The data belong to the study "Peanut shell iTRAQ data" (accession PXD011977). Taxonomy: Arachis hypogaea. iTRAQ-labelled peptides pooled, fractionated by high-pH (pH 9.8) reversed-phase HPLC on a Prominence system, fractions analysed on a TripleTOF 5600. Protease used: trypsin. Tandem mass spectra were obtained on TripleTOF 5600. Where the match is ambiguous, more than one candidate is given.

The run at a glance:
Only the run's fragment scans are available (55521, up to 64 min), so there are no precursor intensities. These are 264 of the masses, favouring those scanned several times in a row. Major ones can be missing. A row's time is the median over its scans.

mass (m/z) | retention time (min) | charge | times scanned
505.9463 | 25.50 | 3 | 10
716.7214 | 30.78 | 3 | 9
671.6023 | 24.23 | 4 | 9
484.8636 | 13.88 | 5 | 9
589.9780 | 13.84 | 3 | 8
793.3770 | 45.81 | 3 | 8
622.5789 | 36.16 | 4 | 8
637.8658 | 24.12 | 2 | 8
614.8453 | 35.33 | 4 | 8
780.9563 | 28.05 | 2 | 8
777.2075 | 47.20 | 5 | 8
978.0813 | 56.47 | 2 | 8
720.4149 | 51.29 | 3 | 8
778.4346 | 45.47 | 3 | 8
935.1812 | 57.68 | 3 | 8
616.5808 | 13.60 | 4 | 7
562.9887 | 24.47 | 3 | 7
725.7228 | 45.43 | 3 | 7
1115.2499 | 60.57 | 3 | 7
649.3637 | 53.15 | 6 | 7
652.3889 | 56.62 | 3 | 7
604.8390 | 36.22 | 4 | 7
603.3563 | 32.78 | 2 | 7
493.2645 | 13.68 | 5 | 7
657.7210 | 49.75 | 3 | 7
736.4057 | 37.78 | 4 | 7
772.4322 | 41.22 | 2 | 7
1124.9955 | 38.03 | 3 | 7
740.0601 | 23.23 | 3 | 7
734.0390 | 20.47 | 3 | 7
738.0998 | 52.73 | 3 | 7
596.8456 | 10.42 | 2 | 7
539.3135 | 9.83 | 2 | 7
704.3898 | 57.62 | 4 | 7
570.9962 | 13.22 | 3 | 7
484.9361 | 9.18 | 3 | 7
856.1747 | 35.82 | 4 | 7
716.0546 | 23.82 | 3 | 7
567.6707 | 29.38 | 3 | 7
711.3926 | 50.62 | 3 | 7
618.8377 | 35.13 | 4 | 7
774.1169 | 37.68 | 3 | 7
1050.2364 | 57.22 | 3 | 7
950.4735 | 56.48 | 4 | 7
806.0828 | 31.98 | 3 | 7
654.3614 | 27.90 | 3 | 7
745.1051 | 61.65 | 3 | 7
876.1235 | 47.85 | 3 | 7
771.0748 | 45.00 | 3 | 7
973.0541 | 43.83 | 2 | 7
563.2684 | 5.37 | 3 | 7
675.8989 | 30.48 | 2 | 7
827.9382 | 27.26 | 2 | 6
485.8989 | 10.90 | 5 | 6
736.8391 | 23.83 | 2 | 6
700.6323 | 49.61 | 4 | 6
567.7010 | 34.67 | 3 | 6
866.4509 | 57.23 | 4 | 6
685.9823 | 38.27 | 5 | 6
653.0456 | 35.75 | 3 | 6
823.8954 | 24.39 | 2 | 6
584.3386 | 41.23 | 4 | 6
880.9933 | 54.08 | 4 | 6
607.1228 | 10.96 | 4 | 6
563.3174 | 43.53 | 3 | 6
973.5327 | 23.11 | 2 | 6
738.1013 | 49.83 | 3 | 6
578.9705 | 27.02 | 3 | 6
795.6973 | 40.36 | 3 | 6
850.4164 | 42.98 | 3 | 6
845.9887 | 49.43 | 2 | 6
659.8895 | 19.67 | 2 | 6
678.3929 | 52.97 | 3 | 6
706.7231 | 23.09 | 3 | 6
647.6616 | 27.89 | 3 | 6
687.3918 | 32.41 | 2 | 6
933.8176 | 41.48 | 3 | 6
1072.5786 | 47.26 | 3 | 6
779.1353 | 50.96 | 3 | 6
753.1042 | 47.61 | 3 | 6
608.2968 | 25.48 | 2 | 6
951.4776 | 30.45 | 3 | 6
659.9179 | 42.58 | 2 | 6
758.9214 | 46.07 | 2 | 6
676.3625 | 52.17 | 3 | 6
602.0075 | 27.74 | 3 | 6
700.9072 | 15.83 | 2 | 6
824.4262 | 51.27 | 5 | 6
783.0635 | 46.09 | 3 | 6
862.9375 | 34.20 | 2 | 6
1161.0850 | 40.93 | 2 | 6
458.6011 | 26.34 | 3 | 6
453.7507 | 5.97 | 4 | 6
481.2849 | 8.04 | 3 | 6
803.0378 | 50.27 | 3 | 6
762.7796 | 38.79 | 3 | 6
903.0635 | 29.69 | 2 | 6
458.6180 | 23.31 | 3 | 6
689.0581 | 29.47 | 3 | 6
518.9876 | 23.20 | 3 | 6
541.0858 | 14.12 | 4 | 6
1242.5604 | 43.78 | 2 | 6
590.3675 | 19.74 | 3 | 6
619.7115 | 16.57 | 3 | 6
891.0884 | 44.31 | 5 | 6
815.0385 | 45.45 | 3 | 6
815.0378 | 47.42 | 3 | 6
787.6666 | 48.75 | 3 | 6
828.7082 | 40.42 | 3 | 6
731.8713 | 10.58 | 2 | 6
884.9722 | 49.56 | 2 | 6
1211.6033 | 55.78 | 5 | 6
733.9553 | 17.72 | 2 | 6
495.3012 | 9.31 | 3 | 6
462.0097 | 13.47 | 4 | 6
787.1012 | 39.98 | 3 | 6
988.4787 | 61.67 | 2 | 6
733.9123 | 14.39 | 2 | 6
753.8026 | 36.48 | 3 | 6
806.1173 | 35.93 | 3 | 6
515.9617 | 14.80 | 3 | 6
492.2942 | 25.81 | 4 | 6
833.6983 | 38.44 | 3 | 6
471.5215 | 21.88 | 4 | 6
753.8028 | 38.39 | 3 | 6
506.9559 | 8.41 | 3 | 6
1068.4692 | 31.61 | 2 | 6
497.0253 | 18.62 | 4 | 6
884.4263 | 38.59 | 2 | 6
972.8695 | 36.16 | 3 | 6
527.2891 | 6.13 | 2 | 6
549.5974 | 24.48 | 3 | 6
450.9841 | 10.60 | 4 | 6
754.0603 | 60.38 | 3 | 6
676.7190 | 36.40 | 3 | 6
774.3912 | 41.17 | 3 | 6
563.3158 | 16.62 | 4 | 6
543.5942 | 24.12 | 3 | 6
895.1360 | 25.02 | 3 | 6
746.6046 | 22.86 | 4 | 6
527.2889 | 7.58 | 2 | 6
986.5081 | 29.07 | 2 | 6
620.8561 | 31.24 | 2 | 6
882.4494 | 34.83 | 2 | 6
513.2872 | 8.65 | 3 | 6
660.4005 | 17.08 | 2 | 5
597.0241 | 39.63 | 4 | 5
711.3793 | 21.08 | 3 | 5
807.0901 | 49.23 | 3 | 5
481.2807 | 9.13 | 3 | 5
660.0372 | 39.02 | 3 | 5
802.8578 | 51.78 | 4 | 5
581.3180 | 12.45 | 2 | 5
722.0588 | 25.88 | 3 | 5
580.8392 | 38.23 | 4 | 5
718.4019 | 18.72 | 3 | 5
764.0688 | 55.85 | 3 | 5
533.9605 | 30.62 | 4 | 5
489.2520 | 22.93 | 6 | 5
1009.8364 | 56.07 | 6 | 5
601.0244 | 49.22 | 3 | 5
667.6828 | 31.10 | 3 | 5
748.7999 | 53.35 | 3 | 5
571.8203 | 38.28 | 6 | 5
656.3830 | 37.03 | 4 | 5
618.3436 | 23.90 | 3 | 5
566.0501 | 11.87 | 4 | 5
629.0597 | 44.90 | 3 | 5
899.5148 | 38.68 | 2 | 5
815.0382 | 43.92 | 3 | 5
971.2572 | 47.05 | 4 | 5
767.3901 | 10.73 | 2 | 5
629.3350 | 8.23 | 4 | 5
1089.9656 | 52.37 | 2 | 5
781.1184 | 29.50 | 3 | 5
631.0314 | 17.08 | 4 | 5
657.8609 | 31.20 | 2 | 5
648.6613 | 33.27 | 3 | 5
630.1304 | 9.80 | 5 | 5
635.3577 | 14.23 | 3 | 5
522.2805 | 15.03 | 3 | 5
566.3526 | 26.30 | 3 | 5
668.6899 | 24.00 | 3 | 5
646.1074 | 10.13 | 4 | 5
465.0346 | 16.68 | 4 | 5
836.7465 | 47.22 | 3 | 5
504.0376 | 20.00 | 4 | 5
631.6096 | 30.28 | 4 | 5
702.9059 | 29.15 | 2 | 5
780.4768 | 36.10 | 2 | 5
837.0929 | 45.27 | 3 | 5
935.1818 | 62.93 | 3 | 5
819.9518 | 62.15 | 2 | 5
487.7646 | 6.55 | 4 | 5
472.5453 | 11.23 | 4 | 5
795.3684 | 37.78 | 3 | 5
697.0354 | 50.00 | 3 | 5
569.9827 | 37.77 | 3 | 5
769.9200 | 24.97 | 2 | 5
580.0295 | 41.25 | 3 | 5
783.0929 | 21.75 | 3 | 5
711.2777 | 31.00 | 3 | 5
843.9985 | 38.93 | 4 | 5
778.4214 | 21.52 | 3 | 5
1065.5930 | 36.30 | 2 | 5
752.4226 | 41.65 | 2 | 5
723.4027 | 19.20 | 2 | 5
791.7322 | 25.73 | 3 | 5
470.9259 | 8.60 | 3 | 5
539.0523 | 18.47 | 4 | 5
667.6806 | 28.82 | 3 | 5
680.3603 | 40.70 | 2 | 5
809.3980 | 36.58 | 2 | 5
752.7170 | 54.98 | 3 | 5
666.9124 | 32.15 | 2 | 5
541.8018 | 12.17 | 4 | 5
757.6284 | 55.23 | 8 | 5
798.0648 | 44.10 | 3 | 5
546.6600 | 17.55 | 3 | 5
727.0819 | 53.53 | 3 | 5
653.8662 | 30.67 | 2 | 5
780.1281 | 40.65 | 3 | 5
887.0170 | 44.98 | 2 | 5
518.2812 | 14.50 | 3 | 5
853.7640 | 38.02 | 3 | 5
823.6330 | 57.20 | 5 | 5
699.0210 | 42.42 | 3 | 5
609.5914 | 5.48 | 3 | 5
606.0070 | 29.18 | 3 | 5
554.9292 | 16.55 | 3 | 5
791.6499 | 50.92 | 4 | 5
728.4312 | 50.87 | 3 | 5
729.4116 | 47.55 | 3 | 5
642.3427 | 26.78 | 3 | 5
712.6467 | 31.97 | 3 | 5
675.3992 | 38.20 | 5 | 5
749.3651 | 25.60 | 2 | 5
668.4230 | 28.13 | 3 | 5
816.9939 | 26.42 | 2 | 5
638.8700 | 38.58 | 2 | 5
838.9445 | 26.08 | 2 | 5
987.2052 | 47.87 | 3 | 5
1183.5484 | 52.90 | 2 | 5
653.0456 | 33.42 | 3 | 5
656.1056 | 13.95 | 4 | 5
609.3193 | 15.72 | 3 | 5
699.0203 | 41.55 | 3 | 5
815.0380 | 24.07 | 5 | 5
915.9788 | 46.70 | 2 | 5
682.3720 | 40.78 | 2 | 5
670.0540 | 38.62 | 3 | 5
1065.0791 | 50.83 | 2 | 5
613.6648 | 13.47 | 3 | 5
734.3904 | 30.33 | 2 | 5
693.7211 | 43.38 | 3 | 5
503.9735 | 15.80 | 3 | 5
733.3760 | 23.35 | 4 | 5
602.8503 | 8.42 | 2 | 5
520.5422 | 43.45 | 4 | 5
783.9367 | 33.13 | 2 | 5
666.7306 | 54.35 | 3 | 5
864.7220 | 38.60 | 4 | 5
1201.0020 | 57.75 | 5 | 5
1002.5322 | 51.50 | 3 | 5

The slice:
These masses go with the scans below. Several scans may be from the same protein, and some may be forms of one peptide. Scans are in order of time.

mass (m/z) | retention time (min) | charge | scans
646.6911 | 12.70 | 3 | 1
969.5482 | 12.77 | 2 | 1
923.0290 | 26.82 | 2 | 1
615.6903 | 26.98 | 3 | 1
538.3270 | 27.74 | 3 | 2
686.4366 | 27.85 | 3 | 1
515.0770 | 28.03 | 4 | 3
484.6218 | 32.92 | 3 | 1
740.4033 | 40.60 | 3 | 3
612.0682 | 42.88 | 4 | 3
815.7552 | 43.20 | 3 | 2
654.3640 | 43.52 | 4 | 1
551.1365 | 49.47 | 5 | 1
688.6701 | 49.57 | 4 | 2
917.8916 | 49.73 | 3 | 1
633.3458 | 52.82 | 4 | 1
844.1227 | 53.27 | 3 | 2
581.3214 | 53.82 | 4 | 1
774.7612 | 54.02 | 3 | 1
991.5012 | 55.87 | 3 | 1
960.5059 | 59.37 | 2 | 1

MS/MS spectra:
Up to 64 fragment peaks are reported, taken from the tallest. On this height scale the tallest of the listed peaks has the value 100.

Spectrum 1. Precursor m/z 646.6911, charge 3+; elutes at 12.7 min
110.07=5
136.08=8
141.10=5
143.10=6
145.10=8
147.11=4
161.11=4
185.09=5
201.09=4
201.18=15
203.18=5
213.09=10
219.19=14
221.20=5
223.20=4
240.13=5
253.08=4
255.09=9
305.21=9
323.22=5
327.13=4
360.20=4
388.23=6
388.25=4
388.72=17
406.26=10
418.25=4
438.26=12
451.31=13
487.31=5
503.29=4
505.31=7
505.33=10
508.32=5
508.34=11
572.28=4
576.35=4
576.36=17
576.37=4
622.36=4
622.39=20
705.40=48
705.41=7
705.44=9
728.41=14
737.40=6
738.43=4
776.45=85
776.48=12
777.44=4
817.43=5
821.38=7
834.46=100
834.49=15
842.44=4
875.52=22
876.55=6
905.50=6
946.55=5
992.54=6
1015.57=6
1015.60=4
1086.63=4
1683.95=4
What each peak is:
m/z 451.31: y1
m/z 508.34: y2
m/z 622.39: y3
m/z 737.40: y4
m/z 834.46: y5
m/z 905.50: y6
m/z 992.54: y7
m/z 406.26: b1
m/z 505.33: b2
m/z 576.37: b3
m/z 705.41: b4
m/z 776.45: b5
m/z 875.52: b6
m/z 946.55: b7
m/z 360.20: y4-H2O²⁺
m/z 817.43: y5-NH3
m/z 487.31: b2-H2O
m/z 1015.57: b8-H2O
m/z 1086.63: b9-H2O
m/z 185.09: internal-PD-CO
m/z 201.09: internal-AE
m/z 213.09: internal-PD
m/z 327.13: internal-PDN
What it could be:
1. [+304.2054]-TVAEAVASAPDNGK[+304.2054] - 90%
Source protein: Pectinesterase (Ahy_A05g025042, A0A445D7V0)

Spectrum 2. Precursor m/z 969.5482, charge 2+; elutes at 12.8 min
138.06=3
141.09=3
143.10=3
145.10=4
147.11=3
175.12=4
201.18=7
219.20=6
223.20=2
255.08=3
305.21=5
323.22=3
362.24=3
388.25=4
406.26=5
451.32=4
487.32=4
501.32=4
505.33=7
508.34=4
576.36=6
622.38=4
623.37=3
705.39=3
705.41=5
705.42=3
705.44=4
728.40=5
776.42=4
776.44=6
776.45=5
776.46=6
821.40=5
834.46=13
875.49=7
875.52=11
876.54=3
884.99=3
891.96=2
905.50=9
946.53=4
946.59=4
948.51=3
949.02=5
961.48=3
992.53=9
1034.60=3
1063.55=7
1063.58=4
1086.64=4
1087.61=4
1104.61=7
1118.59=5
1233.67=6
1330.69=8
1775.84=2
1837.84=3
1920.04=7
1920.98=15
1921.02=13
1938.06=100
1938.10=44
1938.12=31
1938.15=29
The same neutral mass as scan 1, at another charge and at about the same time. The peaks in common include that scan's b6, b7, y1, y2, y3, y5, y6 and y7.
What each peak is:
m/z 451.32: y1
m/z 508.34: y2
m/z 622.38: y3
m/z 834.46: y5
m/z 905.50: y6
m/z 992.53: y7
m/z 1063.58: y8
m/z 1233.67: y10
m/z 406.26: b1
m/z 505.33: b2
m/z 576.36: b3
m/z 705.41: b4
m/z 776.44: b5
m/z 875.52: b6
m/z 946.53: b7
m/z 1104.61: b9
m/z 487.32: b2-H2O
m/z 1938.06: p
m/z 305.21: whole tag
What it could be:
1. [+304.2054]-TVAEAVASAPDNGK[+304.2054] - 99%
Source protein: Pectinesterase (Ahy_A05g025042, A0A445D7V0)

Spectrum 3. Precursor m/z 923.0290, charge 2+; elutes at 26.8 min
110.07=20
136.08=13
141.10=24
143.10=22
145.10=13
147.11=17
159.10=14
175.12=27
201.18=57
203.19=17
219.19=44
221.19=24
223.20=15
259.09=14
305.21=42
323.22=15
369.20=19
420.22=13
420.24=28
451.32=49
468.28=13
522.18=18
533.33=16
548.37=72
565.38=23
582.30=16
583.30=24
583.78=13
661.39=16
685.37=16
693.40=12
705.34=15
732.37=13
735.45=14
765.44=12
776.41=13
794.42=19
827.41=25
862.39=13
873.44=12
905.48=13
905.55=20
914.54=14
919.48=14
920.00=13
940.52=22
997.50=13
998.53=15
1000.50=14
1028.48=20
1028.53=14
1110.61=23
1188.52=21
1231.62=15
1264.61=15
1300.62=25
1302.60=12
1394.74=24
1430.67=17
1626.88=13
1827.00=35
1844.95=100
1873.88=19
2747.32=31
What each peak is:
m/z 451.32: y1
m/z 735.45: y4
m/z 468.28: b1
m/z 827.41: b4
m/z 997.50: b6
m/z 1110.61: b7
m/z 1394.74: b10
m/z 685.37: a3
m/z 136.08: imm(Y)
What it could be:
1. [+304.2054]-YNMNLGLGLNK[+304.2054] - 90%
Source protein: Aminotransferase class V domain-containing protein (Ahy_A07g031456, A0A445C415)

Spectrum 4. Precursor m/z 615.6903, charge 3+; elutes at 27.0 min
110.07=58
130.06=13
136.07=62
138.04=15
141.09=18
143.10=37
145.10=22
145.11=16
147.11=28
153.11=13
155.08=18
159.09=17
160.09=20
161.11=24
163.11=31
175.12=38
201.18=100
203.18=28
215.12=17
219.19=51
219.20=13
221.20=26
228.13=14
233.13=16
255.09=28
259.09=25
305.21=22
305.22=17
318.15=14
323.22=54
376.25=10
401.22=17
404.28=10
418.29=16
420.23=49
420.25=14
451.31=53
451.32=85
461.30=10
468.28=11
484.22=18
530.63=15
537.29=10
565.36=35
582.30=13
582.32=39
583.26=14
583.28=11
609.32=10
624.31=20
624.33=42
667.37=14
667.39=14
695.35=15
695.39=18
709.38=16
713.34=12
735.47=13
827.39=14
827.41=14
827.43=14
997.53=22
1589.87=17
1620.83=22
Same neutral mass as scan 3, in a different charge state and at about the same time. Shared peaks include scan 3's b1, b4, y1 and y4.
What each peak is:
m/z 451.32: y1
m/z 565.36: y2
m/z 735.47: y4
m/z 468.28: b1
m/z 582.32: b2
m/z 827.39: b4
m/z 997.53: b6
m/z 695.35: b3-H2O
m/z 136.07: imm(Y)
What it could be:
1. [+304.2054]-YNMNLGLGLNK[+304.2054] - 99%
Source protein: Aminotransferase class V domain-containing protein (Ahy_A07g031456, A0A445C415)

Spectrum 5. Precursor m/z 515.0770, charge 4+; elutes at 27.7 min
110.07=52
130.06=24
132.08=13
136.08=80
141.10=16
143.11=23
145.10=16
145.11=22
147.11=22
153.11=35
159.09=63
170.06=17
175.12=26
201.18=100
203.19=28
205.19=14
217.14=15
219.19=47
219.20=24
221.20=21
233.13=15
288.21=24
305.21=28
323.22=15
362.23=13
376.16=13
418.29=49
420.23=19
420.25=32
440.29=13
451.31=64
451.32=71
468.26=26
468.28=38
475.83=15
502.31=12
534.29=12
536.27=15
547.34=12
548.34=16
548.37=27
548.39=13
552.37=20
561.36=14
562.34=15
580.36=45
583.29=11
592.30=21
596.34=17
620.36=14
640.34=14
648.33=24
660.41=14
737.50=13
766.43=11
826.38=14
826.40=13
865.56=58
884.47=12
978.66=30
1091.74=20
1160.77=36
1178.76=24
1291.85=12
What each peak is:
m/z 451.32: y1
m/z 580.36: y2
m/z 766.43: y3
m/z 737.50: b1
m/z 865.56: b2
m/z 978.66: b3
m/z 1091.74: b4
m/z 1178.76: b5
m/z 1291.85: b6
m/z 562.34: y2-H2O
m/z 1160.77: b5-H2O
m/z 159.09: imm(W)
m/z 305.21: whole tag
What it could be:
1. [+304.2054]-K[+304.2054]QILSIWEK[+304.2054] - 99%
Source protein: fructokinase (Ahy_A08g039047, A0A445BV50)

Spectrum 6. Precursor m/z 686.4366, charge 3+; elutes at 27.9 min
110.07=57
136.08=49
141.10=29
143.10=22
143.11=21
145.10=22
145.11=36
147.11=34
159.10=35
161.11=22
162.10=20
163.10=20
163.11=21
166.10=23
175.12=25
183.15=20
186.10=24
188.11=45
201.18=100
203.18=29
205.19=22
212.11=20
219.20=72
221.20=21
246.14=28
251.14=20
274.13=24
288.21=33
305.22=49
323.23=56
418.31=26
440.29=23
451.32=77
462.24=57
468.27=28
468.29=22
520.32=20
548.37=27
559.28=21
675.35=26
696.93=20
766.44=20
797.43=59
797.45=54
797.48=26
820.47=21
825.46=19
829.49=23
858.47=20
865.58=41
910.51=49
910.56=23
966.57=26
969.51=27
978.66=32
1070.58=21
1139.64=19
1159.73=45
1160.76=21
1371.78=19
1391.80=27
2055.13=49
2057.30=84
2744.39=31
Same neutral mass as scan 5, at another charge and at about the same time. Recurring here: scan 5's b3, y1 and y3.
What each peak is:
m/z 451.32: y1
m/z 766.44: y3
m/z 966.57: y5
m/z 865.58: b2
m/z 978.66: b3
m/z 1160.76: b5-H2O
m/z 2057.30: p
m/z 305.22: whole tag
What it could be:
1. [+304.2054]-K[+304.2054]QILSIWEK[+304.2054] - 90%
Source protein: fructokinase (Ahy_A08g039047, A0A445BV50)

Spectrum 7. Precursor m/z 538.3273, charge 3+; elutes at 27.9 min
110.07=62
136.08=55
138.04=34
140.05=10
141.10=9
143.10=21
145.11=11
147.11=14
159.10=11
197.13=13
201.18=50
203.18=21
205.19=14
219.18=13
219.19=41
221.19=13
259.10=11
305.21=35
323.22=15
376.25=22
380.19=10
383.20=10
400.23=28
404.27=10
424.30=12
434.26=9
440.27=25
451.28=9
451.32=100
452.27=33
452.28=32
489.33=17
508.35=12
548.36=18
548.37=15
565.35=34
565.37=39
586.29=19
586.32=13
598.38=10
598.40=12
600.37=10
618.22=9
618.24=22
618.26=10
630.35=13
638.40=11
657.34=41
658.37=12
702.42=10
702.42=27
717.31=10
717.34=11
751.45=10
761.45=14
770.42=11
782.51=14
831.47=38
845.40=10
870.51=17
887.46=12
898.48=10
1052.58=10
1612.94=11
What each peak is:
m/z 451.32: y1
m/z 598.40: y2
m/z 782.51: y4
m/z 452.28: b1
m/z 565.37: b2
m/z 702.42: b3
m/z 831.47: b4
m/z 380.19: internal-LHE
m/z 110.07: imm(H)
m/z 305.21: whole tag
What it could be:
1. [+304.2054]-FLHEIAFK[+304.2054] - 99%
Source protein: Uncharacterized protein (Ahy_B06g085832, A0A444YVR5)

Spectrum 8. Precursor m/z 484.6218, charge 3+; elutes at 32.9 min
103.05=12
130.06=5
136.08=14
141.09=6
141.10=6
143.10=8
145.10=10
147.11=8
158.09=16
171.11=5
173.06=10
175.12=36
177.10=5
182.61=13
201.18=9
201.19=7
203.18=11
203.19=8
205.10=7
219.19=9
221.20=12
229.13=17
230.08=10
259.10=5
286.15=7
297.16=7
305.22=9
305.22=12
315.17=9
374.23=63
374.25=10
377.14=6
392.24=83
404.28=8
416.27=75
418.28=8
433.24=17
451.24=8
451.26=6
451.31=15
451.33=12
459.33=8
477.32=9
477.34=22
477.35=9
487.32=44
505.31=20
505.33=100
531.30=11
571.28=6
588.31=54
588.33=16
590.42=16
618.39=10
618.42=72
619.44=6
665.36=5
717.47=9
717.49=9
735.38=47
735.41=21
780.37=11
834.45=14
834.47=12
What each peak is:
m/z 175.12: y1
m/z 416.27: y4
m/z 531.30: y5
m/z 588.31: y6
m/z 735.38: y7
m/z 834.45: y8
m/z 392.24: b1
m/z 505.33: b2
m/z 618.42: b3
m/z 717.47: b4
m/z 158.09: y1-NH3
m/z 229.13: y2-NH3
m/z 571.28: y6-NH3
m/z 286.15: y6-NH3²⁺
m/z 487.32: b2-H2O
m/z 477.34: a2
m/z 590.42: a3
m/z 171.11: internal-GL
m/z 173.06: internal-GD
m/z 177.10: internal-FG-CO
m/z 205.10: internal-FG
m/z 230.08: internal-GDG
m/z 377.14: internal-FGDG
What it could be:
1. [+304.2054]-SLIVFGDGLAR - 99%
Source protein: Uncharacterized protein (Ahy_B06g085832, A0A444YVR5)

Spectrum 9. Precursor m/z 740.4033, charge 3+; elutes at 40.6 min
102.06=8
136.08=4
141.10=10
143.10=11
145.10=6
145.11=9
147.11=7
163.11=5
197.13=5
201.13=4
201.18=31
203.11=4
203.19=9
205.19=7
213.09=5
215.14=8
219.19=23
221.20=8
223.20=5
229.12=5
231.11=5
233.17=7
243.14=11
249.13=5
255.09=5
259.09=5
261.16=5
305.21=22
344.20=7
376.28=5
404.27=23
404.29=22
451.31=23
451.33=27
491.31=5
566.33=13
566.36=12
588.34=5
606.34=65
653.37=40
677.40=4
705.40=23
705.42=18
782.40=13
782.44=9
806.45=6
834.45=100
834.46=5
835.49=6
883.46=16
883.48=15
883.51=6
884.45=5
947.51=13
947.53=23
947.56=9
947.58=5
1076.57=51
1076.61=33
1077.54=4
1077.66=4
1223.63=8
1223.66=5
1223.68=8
What each peak is:
m/z 451.33: y1
m/z 566.33: y2
m/z 653.37: y3
m/z 782.40: y4
m/z 883.46: y5
m/z 404.29: b1
m/z 491.31: b2
m/z 606.34: b3
m/z 705.40: b4
m/z 834.45: b5
m/z 947.53: b6
m/z 1076.57: b7
m/z 1223.63: b8
m/z 588.34: b3-H2O
m/z 376.28: a1
m/z 677.40: a4
m/z 806.45: a5
m/z 305.21: whole tag
What it could be:
1. [+304.2054]-VSDVELEFLTESDK[+304.2054] - 99%
Source protein: a variant or close relative of fructokinase (Ahy_A08g039047, A0A445BV50)

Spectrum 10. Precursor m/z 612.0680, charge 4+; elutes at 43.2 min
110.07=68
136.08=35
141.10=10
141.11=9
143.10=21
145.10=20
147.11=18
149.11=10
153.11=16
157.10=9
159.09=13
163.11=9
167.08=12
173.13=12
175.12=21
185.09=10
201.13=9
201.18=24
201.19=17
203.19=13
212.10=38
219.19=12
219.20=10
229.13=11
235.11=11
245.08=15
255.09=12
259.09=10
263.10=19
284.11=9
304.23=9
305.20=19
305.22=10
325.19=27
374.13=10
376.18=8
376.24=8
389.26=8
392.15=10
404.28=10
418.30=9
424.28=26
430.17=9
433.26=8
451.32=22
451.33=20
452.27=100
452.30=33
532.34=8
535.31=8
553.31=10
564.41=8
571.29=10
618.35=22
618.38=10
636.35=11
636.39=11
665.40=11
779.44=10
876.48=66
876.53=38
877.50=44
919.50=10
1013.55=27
What each peak is:
m/z 175.12: y1
m/z 665.40: y5
m/z 779.44: y6
m/z 876.48: y7
m/z 1013.55: y8
m/z 452.27: b1
m/z 636.35: b3
m/z 618.35: b3-H2O
m/z 424.28: a1
m/z 430.17: internal-EYH
m/z 110.07: imm(H)
m/z 136.08: imm(Y)
What it could be:
1. [+304.2054]-FPSLFDEEYHPNIYTIR - 90%
Source protein: Multiple inositol polyphosphate phosphatase 1 (Ahy_A10g047693, A0A445B383)

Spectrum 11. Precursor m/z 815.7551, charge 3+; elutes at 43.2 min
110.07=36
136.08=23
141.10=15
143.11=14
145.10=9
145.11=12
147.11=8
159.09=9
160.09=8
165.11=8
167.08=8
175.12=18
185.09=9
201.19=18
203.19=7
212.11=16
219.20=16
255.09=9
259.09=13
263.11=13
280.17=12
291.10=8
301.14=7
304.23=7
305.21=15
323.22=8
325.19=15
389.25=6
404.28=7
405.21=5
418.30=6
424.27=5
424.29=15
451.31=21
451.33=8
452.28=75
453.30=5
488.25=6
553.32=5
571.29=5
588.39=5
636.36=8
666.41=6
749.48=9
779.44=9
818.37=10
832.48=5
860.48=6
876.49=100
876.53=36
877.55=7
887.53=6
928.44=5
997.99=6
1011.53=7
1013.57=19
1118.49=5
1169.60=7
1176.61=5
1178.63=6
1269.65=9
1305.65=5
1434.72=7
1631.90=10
Same neutral mass as scan 10, at another charge and at about the same time. The peaks in common include scan 10's b1, b3, y1, y6, y7 and y8.
What each peak is:
m/z 175.12: y1
m/z 389.25: y3
m/z 779.44: y6
m/z 876.49: y7
m/z 1013.57: y8
m/z 1176.61: y9
m/z 1305.65: y10
m/z 1434.72: y11
m/z 452.28: b1
m/z 636.36: b3
m/z 1011.53: b6
m/z 1269.65: b8
m/z 424.29: a1
m/z 167.08: internal-PS-H2O
m/z 185.09: internal-PS
m/z 259.09: internal-EE
m/z 325.19: internal-PNI
m/z 488.25: internal-PNIY
m/z 110.07: imm(H)
m/z 136.08: imm(Y)
m/z 305.21: whole tag
What it could be:
1. [+304.2054]-FPSLFDEEYHPNIYTIR - 99%
Source protein: Multiple inositol polyphosphate phosphatase 1 (Ahy_A10g047693, A0A445B383)

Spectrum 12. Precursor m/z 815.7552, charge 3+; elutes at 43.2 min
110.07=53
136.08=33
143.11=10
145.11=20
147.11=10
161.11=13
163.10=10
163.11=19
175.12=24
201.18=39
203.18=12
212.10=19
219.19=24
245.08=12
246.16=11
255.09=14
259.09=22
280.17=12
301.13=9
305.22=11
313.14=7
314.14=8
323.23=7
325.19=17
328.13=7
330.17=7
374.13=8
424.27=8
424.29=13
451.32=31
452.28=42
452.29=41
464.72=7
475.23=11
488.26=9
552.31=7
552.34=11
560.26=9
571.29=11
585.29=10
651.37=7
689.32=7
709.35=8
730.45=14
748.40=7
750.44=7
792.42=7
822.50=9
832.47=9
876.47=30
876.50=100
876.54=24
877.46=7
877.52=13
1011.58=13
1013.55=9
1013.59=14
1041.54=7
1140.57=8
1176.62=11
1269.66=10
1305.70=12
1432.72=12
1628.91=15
Same precursor as scan 11 and at about the same time. Recurring here: that scan's b1, y1, y7, y8 and y9.
What each peak is:
m/z 175.12: y1
m/z 552.31: y4
m/z 876.50: y7
m/z 1013.55: y8
m/z 1176.62: y9
m/z 452.28: b1
m/z 1140.57: b7
m/z 1432.72: b9
m/z 709.35: y11-NH3²⁺
m/z 424.29: a1
m/z 325.19: internal-PNI
m/z 110.07: imm(H)
m/z 136.08: imm(Y)
What it could be:
1. [+304.2054]-FPSLFDEEYHPNIYTIR - 90%
Source protein: Multiple inositol polyphosphate phosphatase 1 (Ahy_A10g047693, A0A445B383)

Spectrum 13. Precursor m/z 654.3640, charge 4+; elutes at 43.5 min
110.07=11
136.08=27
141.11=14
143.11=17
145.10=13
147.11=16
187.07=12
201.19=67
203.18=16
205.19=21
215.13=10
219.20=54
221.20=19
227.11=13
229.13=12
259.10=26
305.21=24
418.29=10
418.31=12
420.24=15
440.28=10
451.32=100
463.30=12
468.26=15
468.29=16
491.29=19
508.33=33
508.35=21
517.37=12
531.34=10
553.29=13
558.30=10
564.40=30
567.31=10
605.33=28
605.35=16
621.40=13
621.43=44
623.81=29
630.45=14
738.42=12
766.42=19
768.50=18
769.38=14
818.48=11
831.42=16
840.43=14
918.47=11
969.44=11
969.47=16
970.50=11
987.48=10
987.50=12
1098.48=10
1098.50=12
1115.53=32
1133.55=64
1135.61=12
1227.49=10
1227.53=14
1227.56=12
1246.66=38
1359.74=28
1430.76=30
What each peak is:
m/z 451.32: y1
m/z 564.40: y2
m/z 621.43: y3
m/z 768.50: y4
m/z 605.33: b2
m/z 831.42: b4
m/z 918.47: b5
m/z 1133.55: b7
m/z 1246.66: b8
m/z 623.81: b8²⁺
m/z 1359.74: b9
m/z 1430.76: b10
m/z 987.48: b6-H2O
m/z 1115.53: b7-H2O
m/z 440.28: a1
m/z 187.07: internal-GE
m/z 110.07: imm(H)
m/z 136.08: imm(Y)
What it could be:
1. [+304.2054]-YHPESSQLLAMGEVFGIK[+304.2054] - 99%
Source protein: ACT domain-containing protein ACR (DS421_19g671000, A0A6B9VCD4)

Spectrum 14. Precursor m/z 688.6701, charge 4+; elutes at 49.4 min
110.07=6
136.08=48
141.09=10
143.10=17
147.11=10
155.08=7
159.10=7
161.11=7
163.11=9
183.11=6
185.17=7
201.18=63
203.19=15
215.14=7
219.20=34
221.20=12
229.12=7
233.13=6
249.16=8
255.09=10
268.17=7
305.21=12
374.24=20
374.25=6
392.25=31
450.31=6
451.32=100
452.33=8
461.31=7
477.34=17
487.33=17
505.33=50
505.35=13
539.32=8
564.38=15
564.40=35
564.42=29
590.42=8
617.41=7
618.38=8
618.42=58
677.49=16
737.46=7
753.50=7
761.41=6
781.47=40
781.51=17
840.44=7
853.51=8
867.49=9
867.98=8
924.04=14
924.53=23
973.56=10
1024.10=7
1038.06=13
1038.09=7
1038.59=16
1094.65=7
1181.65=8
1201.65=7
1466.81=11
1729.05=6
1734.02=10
What each peak is:
m/z 451.32: y1
m/z 564.40: y2
m/z 677.49: y3
m/z 1729.05: y13
m/z 392.25: b1
m/z 505.33: b2
m/z 618.42: b3
m/z 781.47: b4
m/z 1466.81: b10
m/z 867.49: b13²⁺
m/z 924.04: b14²⁺
m/z 973.56: b15²⁺
m/z 1038.09: b16²⁺
m/z 1094.65: b17²⁺
m/z 487.33: b2-H2O
m/z 477.34: a2
m/z 590.42: a3
m/z 155.08: internal-PG
m/z 229.12: internal-VE
m/z 268.17: internal-PGL
m/z 136.08: imm(Y)
m/z 305.21: whole tag
m/z 1038.59: b16²⁺ iso1
What it could be:
1. [+304.2054]-SLLYIETADRPGLLVEIIK[+304.2054] - 99%
Source protein: ACT domain-containing protein ACR (DS421_19g671000, A0A6B9VCD4)

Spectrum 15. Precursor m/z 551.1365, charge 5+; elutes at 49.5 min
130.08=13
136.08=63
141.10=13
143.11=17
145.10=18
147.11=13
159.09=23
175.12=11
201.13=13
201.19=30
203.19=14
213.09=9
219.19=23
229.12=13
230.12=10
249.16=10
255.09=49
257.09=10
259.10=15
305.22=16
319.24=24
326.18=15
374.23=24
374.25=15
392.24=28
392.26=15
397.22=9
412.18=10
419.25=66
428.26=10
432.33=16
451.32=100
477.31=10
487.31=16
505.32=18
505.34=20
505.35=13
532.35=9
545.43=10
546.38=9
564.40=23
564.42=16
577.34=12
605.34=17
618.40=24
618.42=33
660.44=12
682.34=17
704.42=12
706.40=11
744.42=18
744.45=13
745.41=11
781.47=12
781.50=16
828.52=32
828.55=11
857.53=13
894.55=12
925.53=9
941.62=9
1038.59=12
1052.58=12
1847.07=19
Same neutral mass as scan 14, in a different charge state and at about the same time. Recurring here: that scan's b1, b2, b3, b4, y1 and y2.
What each peak is:
m/z 451.32: y1
m/z 564.40: y2
m/z 392.24: b1
m/z 505.34: b2
m/z 618.42: b3
m/z 781.47: b4
m/z 894.55: b5
m/z 1847.07: b14
m/z 487.31: b2-H2O
m/z 136.08: imm(Y)
What it could be:
1. [+304.2054]-SLLYIETADRPGLLVEIIK[+304.2054] - 90%
Source protein: ACT domain-containing protein ACR (DS421_19g671000, A0A6B9VCD4)

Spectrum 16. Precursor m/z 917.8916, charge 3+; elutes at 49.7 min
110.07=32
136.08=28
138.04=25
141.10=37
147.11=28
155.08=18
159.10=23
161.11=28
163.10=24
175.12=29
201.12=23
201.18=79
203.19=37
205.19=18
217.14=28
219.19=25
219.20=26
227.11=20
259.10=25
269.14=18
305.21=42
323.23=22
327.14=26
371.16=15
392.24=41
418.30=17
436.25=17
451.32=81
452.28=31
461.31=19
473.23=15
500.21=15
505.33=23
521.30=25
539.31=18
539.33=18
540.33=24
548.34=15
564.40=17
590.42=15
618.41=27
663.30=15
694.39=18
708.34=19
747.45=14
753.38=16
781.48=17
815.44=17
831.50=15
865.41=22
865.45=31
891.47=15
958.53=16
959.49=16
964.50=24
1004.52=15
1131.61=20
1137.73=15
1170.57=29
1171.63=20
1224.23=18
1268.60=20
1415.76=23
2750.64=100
The same neutral mass as scan 14, at another charge and at about the same time. Shared peaks include scan 14's b1, b2, b3, b4, y1 and y2.
What each peak is:
m/z 451.32: y1
m/z 564.40: y2
m/z 392.24: b1
m/z 505.33: b2
m/z 618.41: b3
m/z 781.48: b4
m/z 590.42: a3
m/z 136.08: imm(Y)
m/z 305.21: whole tag
What it could be:
1. [+304.2054]-SLLYIETADRPGLLVEIIK[+304.2054] - 90%
Source protein: ACT domain-containing protein ACR (DS421_19g671000, A0A6B9VCD4)

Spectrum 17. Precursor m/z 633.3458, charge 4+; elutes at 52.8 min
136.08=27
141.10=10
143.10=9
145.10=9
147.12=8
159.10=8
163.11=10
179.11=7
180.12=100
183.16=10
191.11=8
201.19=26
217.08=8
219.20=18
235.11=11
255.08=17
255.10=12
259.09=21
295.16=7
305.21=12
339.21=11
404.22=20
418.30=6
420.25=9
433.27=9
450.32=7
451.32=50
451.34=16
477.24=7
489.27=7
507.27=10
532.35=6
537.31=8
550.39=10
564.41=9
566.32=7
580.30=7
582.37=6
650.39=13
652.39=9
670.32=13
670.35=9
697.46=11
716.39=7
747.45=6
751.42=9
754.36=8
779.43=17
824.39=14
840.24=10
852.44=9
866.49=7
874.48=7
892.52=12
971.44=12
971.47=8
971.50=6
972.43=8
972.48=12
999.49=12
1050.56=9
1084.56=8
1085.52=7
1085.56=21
What each peak is:
m/z 451.32: y1
m/z 582.37: y2
m/z 874.48: y12²⁺
m/z 420.25: b1
m/z 507.27: b2
m/z 670.35: b3
m/z 999.49: b6
m/z 489.27: b2-H2O
m/z 852.44: b5-H2O
m/z 136.08: imm(Y)
What it could be:
1. [+304.2054]-N[+0.9840]SYLSELFPLQSYTMK[+304.2054] - 55%
2. [+304.2054]-QVGGTFSSLGAFDTC[+57.0215]FVK[+304.2054] picked at isotope +1 - 15%
3. anything else - 30%
More than one sequence is compatible with the scan.
Source protein: Uncharacterized protein (Ahy_B06g085832, A0A444YVR5), if the peptide is right

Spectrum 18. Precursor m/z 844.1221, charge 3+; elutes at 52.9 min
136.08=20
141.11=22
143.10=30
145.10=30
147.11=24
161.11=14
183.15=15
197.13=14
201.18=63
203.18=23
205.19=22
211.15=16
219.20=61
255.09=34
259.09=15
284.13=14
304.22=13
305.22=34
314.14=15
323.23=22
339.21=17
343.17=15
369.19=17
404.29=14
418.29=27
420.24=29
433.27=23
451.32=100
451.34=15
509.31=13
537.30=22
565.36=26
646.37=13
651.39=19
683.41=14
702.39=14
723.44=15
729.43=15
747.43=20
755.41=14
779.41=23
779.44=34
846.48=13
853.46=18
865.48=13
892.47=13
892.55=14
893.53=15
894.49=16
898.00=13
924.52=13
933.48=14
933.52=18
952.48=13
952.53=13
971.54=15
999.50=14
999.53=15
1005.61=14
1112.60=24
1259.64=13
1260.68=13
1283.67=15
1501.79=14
What each peak is:
m/z 451.32: y1
m/z 683.41: y3
m/z 846.48: y4
m/z 933.52: y5
m/z 420.24: b1
m/z 999.50: b6
m/z 1112.60: b7
m/z 1259.64: b8
m/z 865.48: y12-H2O²⁺
m/z 136.08: imm(Y)
m/z 305.22: whole tag
What it could be:
1. [+304.2054]-N[+0.9840]SYLSELFPLQSYTMK[+304.2054] - 98%
Source protein: Uncharacterized protein (Ahy_B06g085832, A0A444YVR5)

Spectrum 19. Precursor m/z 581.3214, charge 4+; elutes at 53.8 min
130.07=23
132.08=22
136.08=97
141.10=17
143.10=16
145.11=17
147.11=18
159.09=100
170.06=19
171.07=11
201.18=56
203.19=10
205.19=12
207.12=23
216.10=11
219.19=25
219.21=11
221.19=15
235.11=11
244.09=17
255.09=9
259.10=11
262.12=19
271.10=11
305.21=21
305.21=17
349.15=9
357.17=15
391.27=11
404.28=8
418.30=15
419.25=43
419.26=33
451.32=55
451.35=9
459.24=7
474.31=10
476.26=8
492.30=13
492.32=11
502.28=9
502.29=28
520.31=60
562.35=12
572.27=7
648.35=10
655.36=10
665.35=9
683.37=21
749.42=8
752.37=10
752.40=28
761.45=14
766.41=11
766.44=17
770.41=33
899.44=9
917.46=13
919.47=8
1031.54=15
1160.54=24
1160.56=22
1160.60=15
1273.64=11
What each peak is:
m/z 451.32: y1
m/z 766.44: y3
m/z 419.26: b1
m/z 520.31: b2
m/z 683.37: b3
m/z 770.41: b4
m/z 917.46: b5
m/z 1160.56: b7
m/z 1273.64: b8
m/z 562.35: y2-H2O
m/z 749.42: y3-NH3
m/z 502.29: b2-H2O
m/z 752.40: b4-H2O
m/z 391.27: a1
m/z 492.30: a2
m/z 207.12: internal-SF-CO
m/z 235.11: internal-SF
m/z 244.09: internal-NE
m/z 262.12: internal-FN
m/z 136.08: imm(Y)
m/z 159.09: imm(W)
What it could be:
1. [+304.2054]-NTYSFNELVALWEK[+304.2054] - 99%
Source protein: NmrA-like domain-containing protein (Ahy_A07g034479, A0A445CBX6)

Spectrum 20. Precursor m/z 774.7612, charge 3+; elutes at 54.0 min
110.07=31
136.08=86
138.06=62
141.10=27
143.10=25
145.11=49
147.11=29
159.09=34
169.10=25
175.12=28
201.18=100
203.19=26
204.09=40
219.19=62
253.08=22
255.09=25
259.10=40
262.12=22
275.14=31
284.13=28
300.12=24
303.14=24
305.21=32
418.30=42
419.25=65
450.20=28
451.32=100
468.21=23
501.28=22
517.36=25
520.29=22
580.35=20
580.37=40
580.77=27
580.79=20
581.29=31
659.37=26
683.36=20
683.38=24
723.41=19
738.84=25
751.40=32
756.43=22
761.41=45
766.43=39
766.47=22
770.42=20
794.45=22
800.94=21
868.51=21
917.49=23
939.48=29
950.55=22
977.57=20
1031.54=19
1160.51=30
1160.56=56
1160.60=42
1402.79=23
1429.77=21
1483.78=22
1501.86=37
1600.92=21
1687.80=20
The same neutral mass as scan 19, at another charge and at about the same time. Shared peaks include scan 19's b1, b3, b7, y1 and y3.
What each peak is:
m/z 451.32: y1
m/z 580.37: y2
m/z 766.43: y3
m/z 950.55: y5
m/z 419.25: b1
m/z 683.36: b3
m/z 1160.56: b7
m/z 136.08: imm(Y)
m/z 159.09: imm(W)
m/z 305.21: whole tag
What it could be:
1. [+304.2054]-NTYSFNELVALWEK[+304.2054] - 99%
Source protein: NmrA-like domain-containing protein (Ahy_A07g034479, A0A445CBX6)

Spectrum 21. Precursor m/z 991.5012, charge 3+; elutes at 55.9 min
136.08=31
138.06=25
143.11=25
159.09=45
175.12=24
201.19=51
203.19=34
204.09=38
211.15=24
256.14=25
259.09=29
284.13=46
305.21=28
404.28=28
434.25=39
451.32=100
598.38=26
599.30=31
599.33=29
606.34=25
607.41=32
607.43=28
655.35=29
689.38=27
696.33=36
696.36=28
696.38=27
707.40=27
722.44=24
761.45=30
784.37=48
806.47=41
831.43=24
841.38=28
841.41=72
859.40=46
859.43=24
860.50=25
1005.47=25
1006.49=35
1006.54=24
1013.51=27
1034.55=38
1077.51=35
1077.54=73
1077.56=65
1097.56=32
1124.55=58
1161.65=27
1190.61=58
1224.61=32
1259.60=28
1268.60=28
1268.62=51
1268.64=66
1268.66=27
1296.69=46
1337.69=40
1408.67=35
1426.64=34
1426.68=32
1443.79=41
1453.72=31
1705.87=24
What each peak is:
m/z 451.32: y1
m/z 607.41: y3
m/z 722.44: y4
m/z 1013.51: y6
m/z 1268.64: y9
m/z 434.25: b1
m/z 696.36: b3
m/z 859.40: b4
m/z 1006.49: b5
m/z 1077.51: b6
m/z 1190.61: b7
m/z 841.41: b4-H2O
m/z 1259.60: b8-H2O
m/z 136.08: imm(Y)
m/z 159.09: imm(W)
What it could be:
1. [+304.2054]-EFDYFALSLQWPGTMC[+57.0215]N[+0.9840]GVK[+304.2054] - 99%
Source protein: Cytochrome b561 and DOMON domain-containing protein (Ahy_A02g009807, A0A445EI74)

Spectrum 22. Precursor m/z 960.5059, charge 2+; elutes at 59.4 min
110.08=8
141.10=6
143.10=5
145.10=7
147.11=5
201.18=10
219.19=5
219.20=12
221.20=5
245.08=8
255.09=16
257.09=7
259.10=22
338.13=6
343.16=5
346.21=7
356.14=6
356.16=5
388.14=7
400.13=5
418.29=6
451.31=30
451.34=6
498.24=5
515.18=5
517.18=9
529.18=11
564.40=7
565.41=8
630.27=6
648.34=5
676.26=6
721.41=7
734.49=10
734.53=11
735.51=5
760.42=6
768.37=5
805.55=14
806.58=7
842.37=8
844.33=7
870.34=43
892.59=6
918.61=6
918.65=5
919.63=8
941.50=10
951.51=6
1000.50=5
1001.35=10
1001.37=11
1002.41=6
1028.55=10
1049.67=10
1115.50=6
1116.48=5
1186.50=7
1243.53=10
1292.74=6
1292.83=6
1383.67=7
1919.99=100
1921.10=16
What each peak is:
m/z 451.31: y1
m/z 564.40: y2
m/z 734.49: y4
m/z 805.55: y5
m/z 918.61: y6
m/z 1049.67: y7
m/z 760.42: y11²⁺
m/z 1002.41: b9
m/z 1115.50: b10
m/z 1186.50: b11
m/z 1243.53: b12
m/z 951.51: p-H2O²⁺
m/z 1919.99: p
What it could be:
1. LGDDEFGHMLAGILK[+304.2054] - 90%
Source protein: fructokinase (Ahy_A08g039047, A0A445BV50)

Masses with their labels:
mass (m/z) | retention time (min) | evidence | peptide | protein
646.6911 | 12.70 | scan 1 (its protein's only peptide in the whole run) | [+304.2054]-TVAEAVASAPDNGK[+304.2054] | Pectinesterase (A0A445D7V0) (rests on one peptide)
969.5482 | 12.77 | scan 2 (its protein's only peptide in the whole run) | [+304.2054]-TVAEAVASAPDNGK[+304.2054] | Pectinesterase (A0A445D7V0) (rests on one peptide)
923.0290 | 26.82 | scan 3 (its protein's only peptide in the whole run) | [+304.2054]-YNMNLGLGLNK[+304.2054] | Aminotransferase class V domain-containing protein (A0A445C415) (rests on one peptide)
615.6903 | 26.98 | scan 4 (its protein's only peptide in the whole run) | [+304.2054]-YNMNLGLGLNK[+304.2054] | Aminotransferase class V domain-containing protein (A0A445C415) (rests on one peptide)
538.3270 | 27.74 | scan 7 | [+304.2054]-FLHEIAFK[+304.2054] | Uncharacterized protein (A0A444YVR5)
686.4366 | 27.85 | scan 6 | [+304.2054]-K[+304.2054]QILSIWEK[+304.2054] | fructokinase (A0A445BV50)
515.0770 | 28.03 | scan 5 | [+304.2054]-K[+304.2054]QILSIWEK[+304.2054] | fructokinase (A0A445BV50)
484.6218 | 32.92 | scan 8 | [+304.2054]-SLIVFGDGLAR | Uncharacterized protein (A0A444YVR5)
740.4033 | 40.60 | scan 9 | [+304.2054]-VSDVELEFLTESDK[+304.2054] | a variant or close relative of fructokinase (A0A445BV50)
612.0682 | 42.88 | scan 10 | [+304.2054]-FPSLFDEEYHPNIYTIR | Multiple inositol polyphosphate phosphatase 1 (A0A445B383)
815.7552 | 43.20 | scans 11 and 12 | [+304.2054]-FPSLFDEEYHPNIYTIR | Multiple inositol polyphosphate phosphatase 1 (A0A445B383)
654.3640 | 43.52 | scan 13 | [+304.2054]-YHPESSQLLAMGEVFGIK[+304.2054] | ACT domain-containing protein ACR (A0A6B9VCD4)
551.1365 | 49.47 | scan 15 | [+304.2054]-SLLYIETADRPGLLVEIIK[+304.2054] | ACT domain-containing protein ACR (A0A6B9VCD4)
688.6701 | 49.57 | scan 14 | [+304.2054]-SLLYIETADRPGLLVEIIK[+304.2054] | ACT domain-containing protein ACR (A0A6B9VCD4)
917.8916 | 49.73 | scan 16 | [+304.2054]-SLLYIETADRPGLLVEIIK[+304.2054] | ACT domain-containing protein ACR (A0A6B9VCD4)
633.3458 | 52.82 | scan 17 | [+304.2054]-N[+0.9840]SYLSELFPLQSYTMK[+304.2054] (uncertain) | Uncharacterized protein (A0A444YVR5), if the peptide is right
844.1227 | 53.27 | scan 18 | [+304.2054]-N[+0.9840]SYLSELFPLQSYTMK[+304.2054] | Uncharacterized protein (A0A444YVR5)
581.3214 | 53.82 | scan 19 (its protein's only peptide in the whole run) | [+304.2054]-NTYSFNELVALWEK[+304.2054] | NmrA-like domain-containing protein (A0A445CBX6) (rests on one peptide)
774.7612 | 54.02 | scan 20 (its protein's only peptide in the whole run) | [+304.2054]-NTYSFNELVALWEK[+304.2054] | NmrA-like domain-containing protein (A0A445CBX6) (rests on one peptide)
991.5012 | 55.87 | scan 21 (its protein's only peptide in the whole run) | [+304.2054]-EFDYFALSLQWPGTMC[+57.0215]N[+0.9840]GVK[+304.2054] | Cytochrome b561 and DOMON domain-containing protein (A0A445EI74) (rests on one peptide)
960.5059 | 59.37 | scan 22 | LGDDEFGHMLAGILK[+304.2054] | fructokinase (A0A445BV50)

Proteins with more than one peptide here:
- Scans 5, 6, 9 and 22: 3 peptides of fructokinase (Ahy_A08g039047, A0A445BV50) or of its close relatives.
- Scans 7, 8 and 18: 3 peptides of Uncharacterized protein (Ahy_B06g085832, A0A444YVR5). These scans cover residues 8-18, 229-244 and 295-302 of its 311 residues. Scan 17 may belong here too.
- Scans 13, 14, 15 and 16: 2 peptides of ACT domain-containing protein ACR (DS421_19g671000, A0A6B9VCD4). These scans cover residues 219-236 and 260-278 of its 338 residues.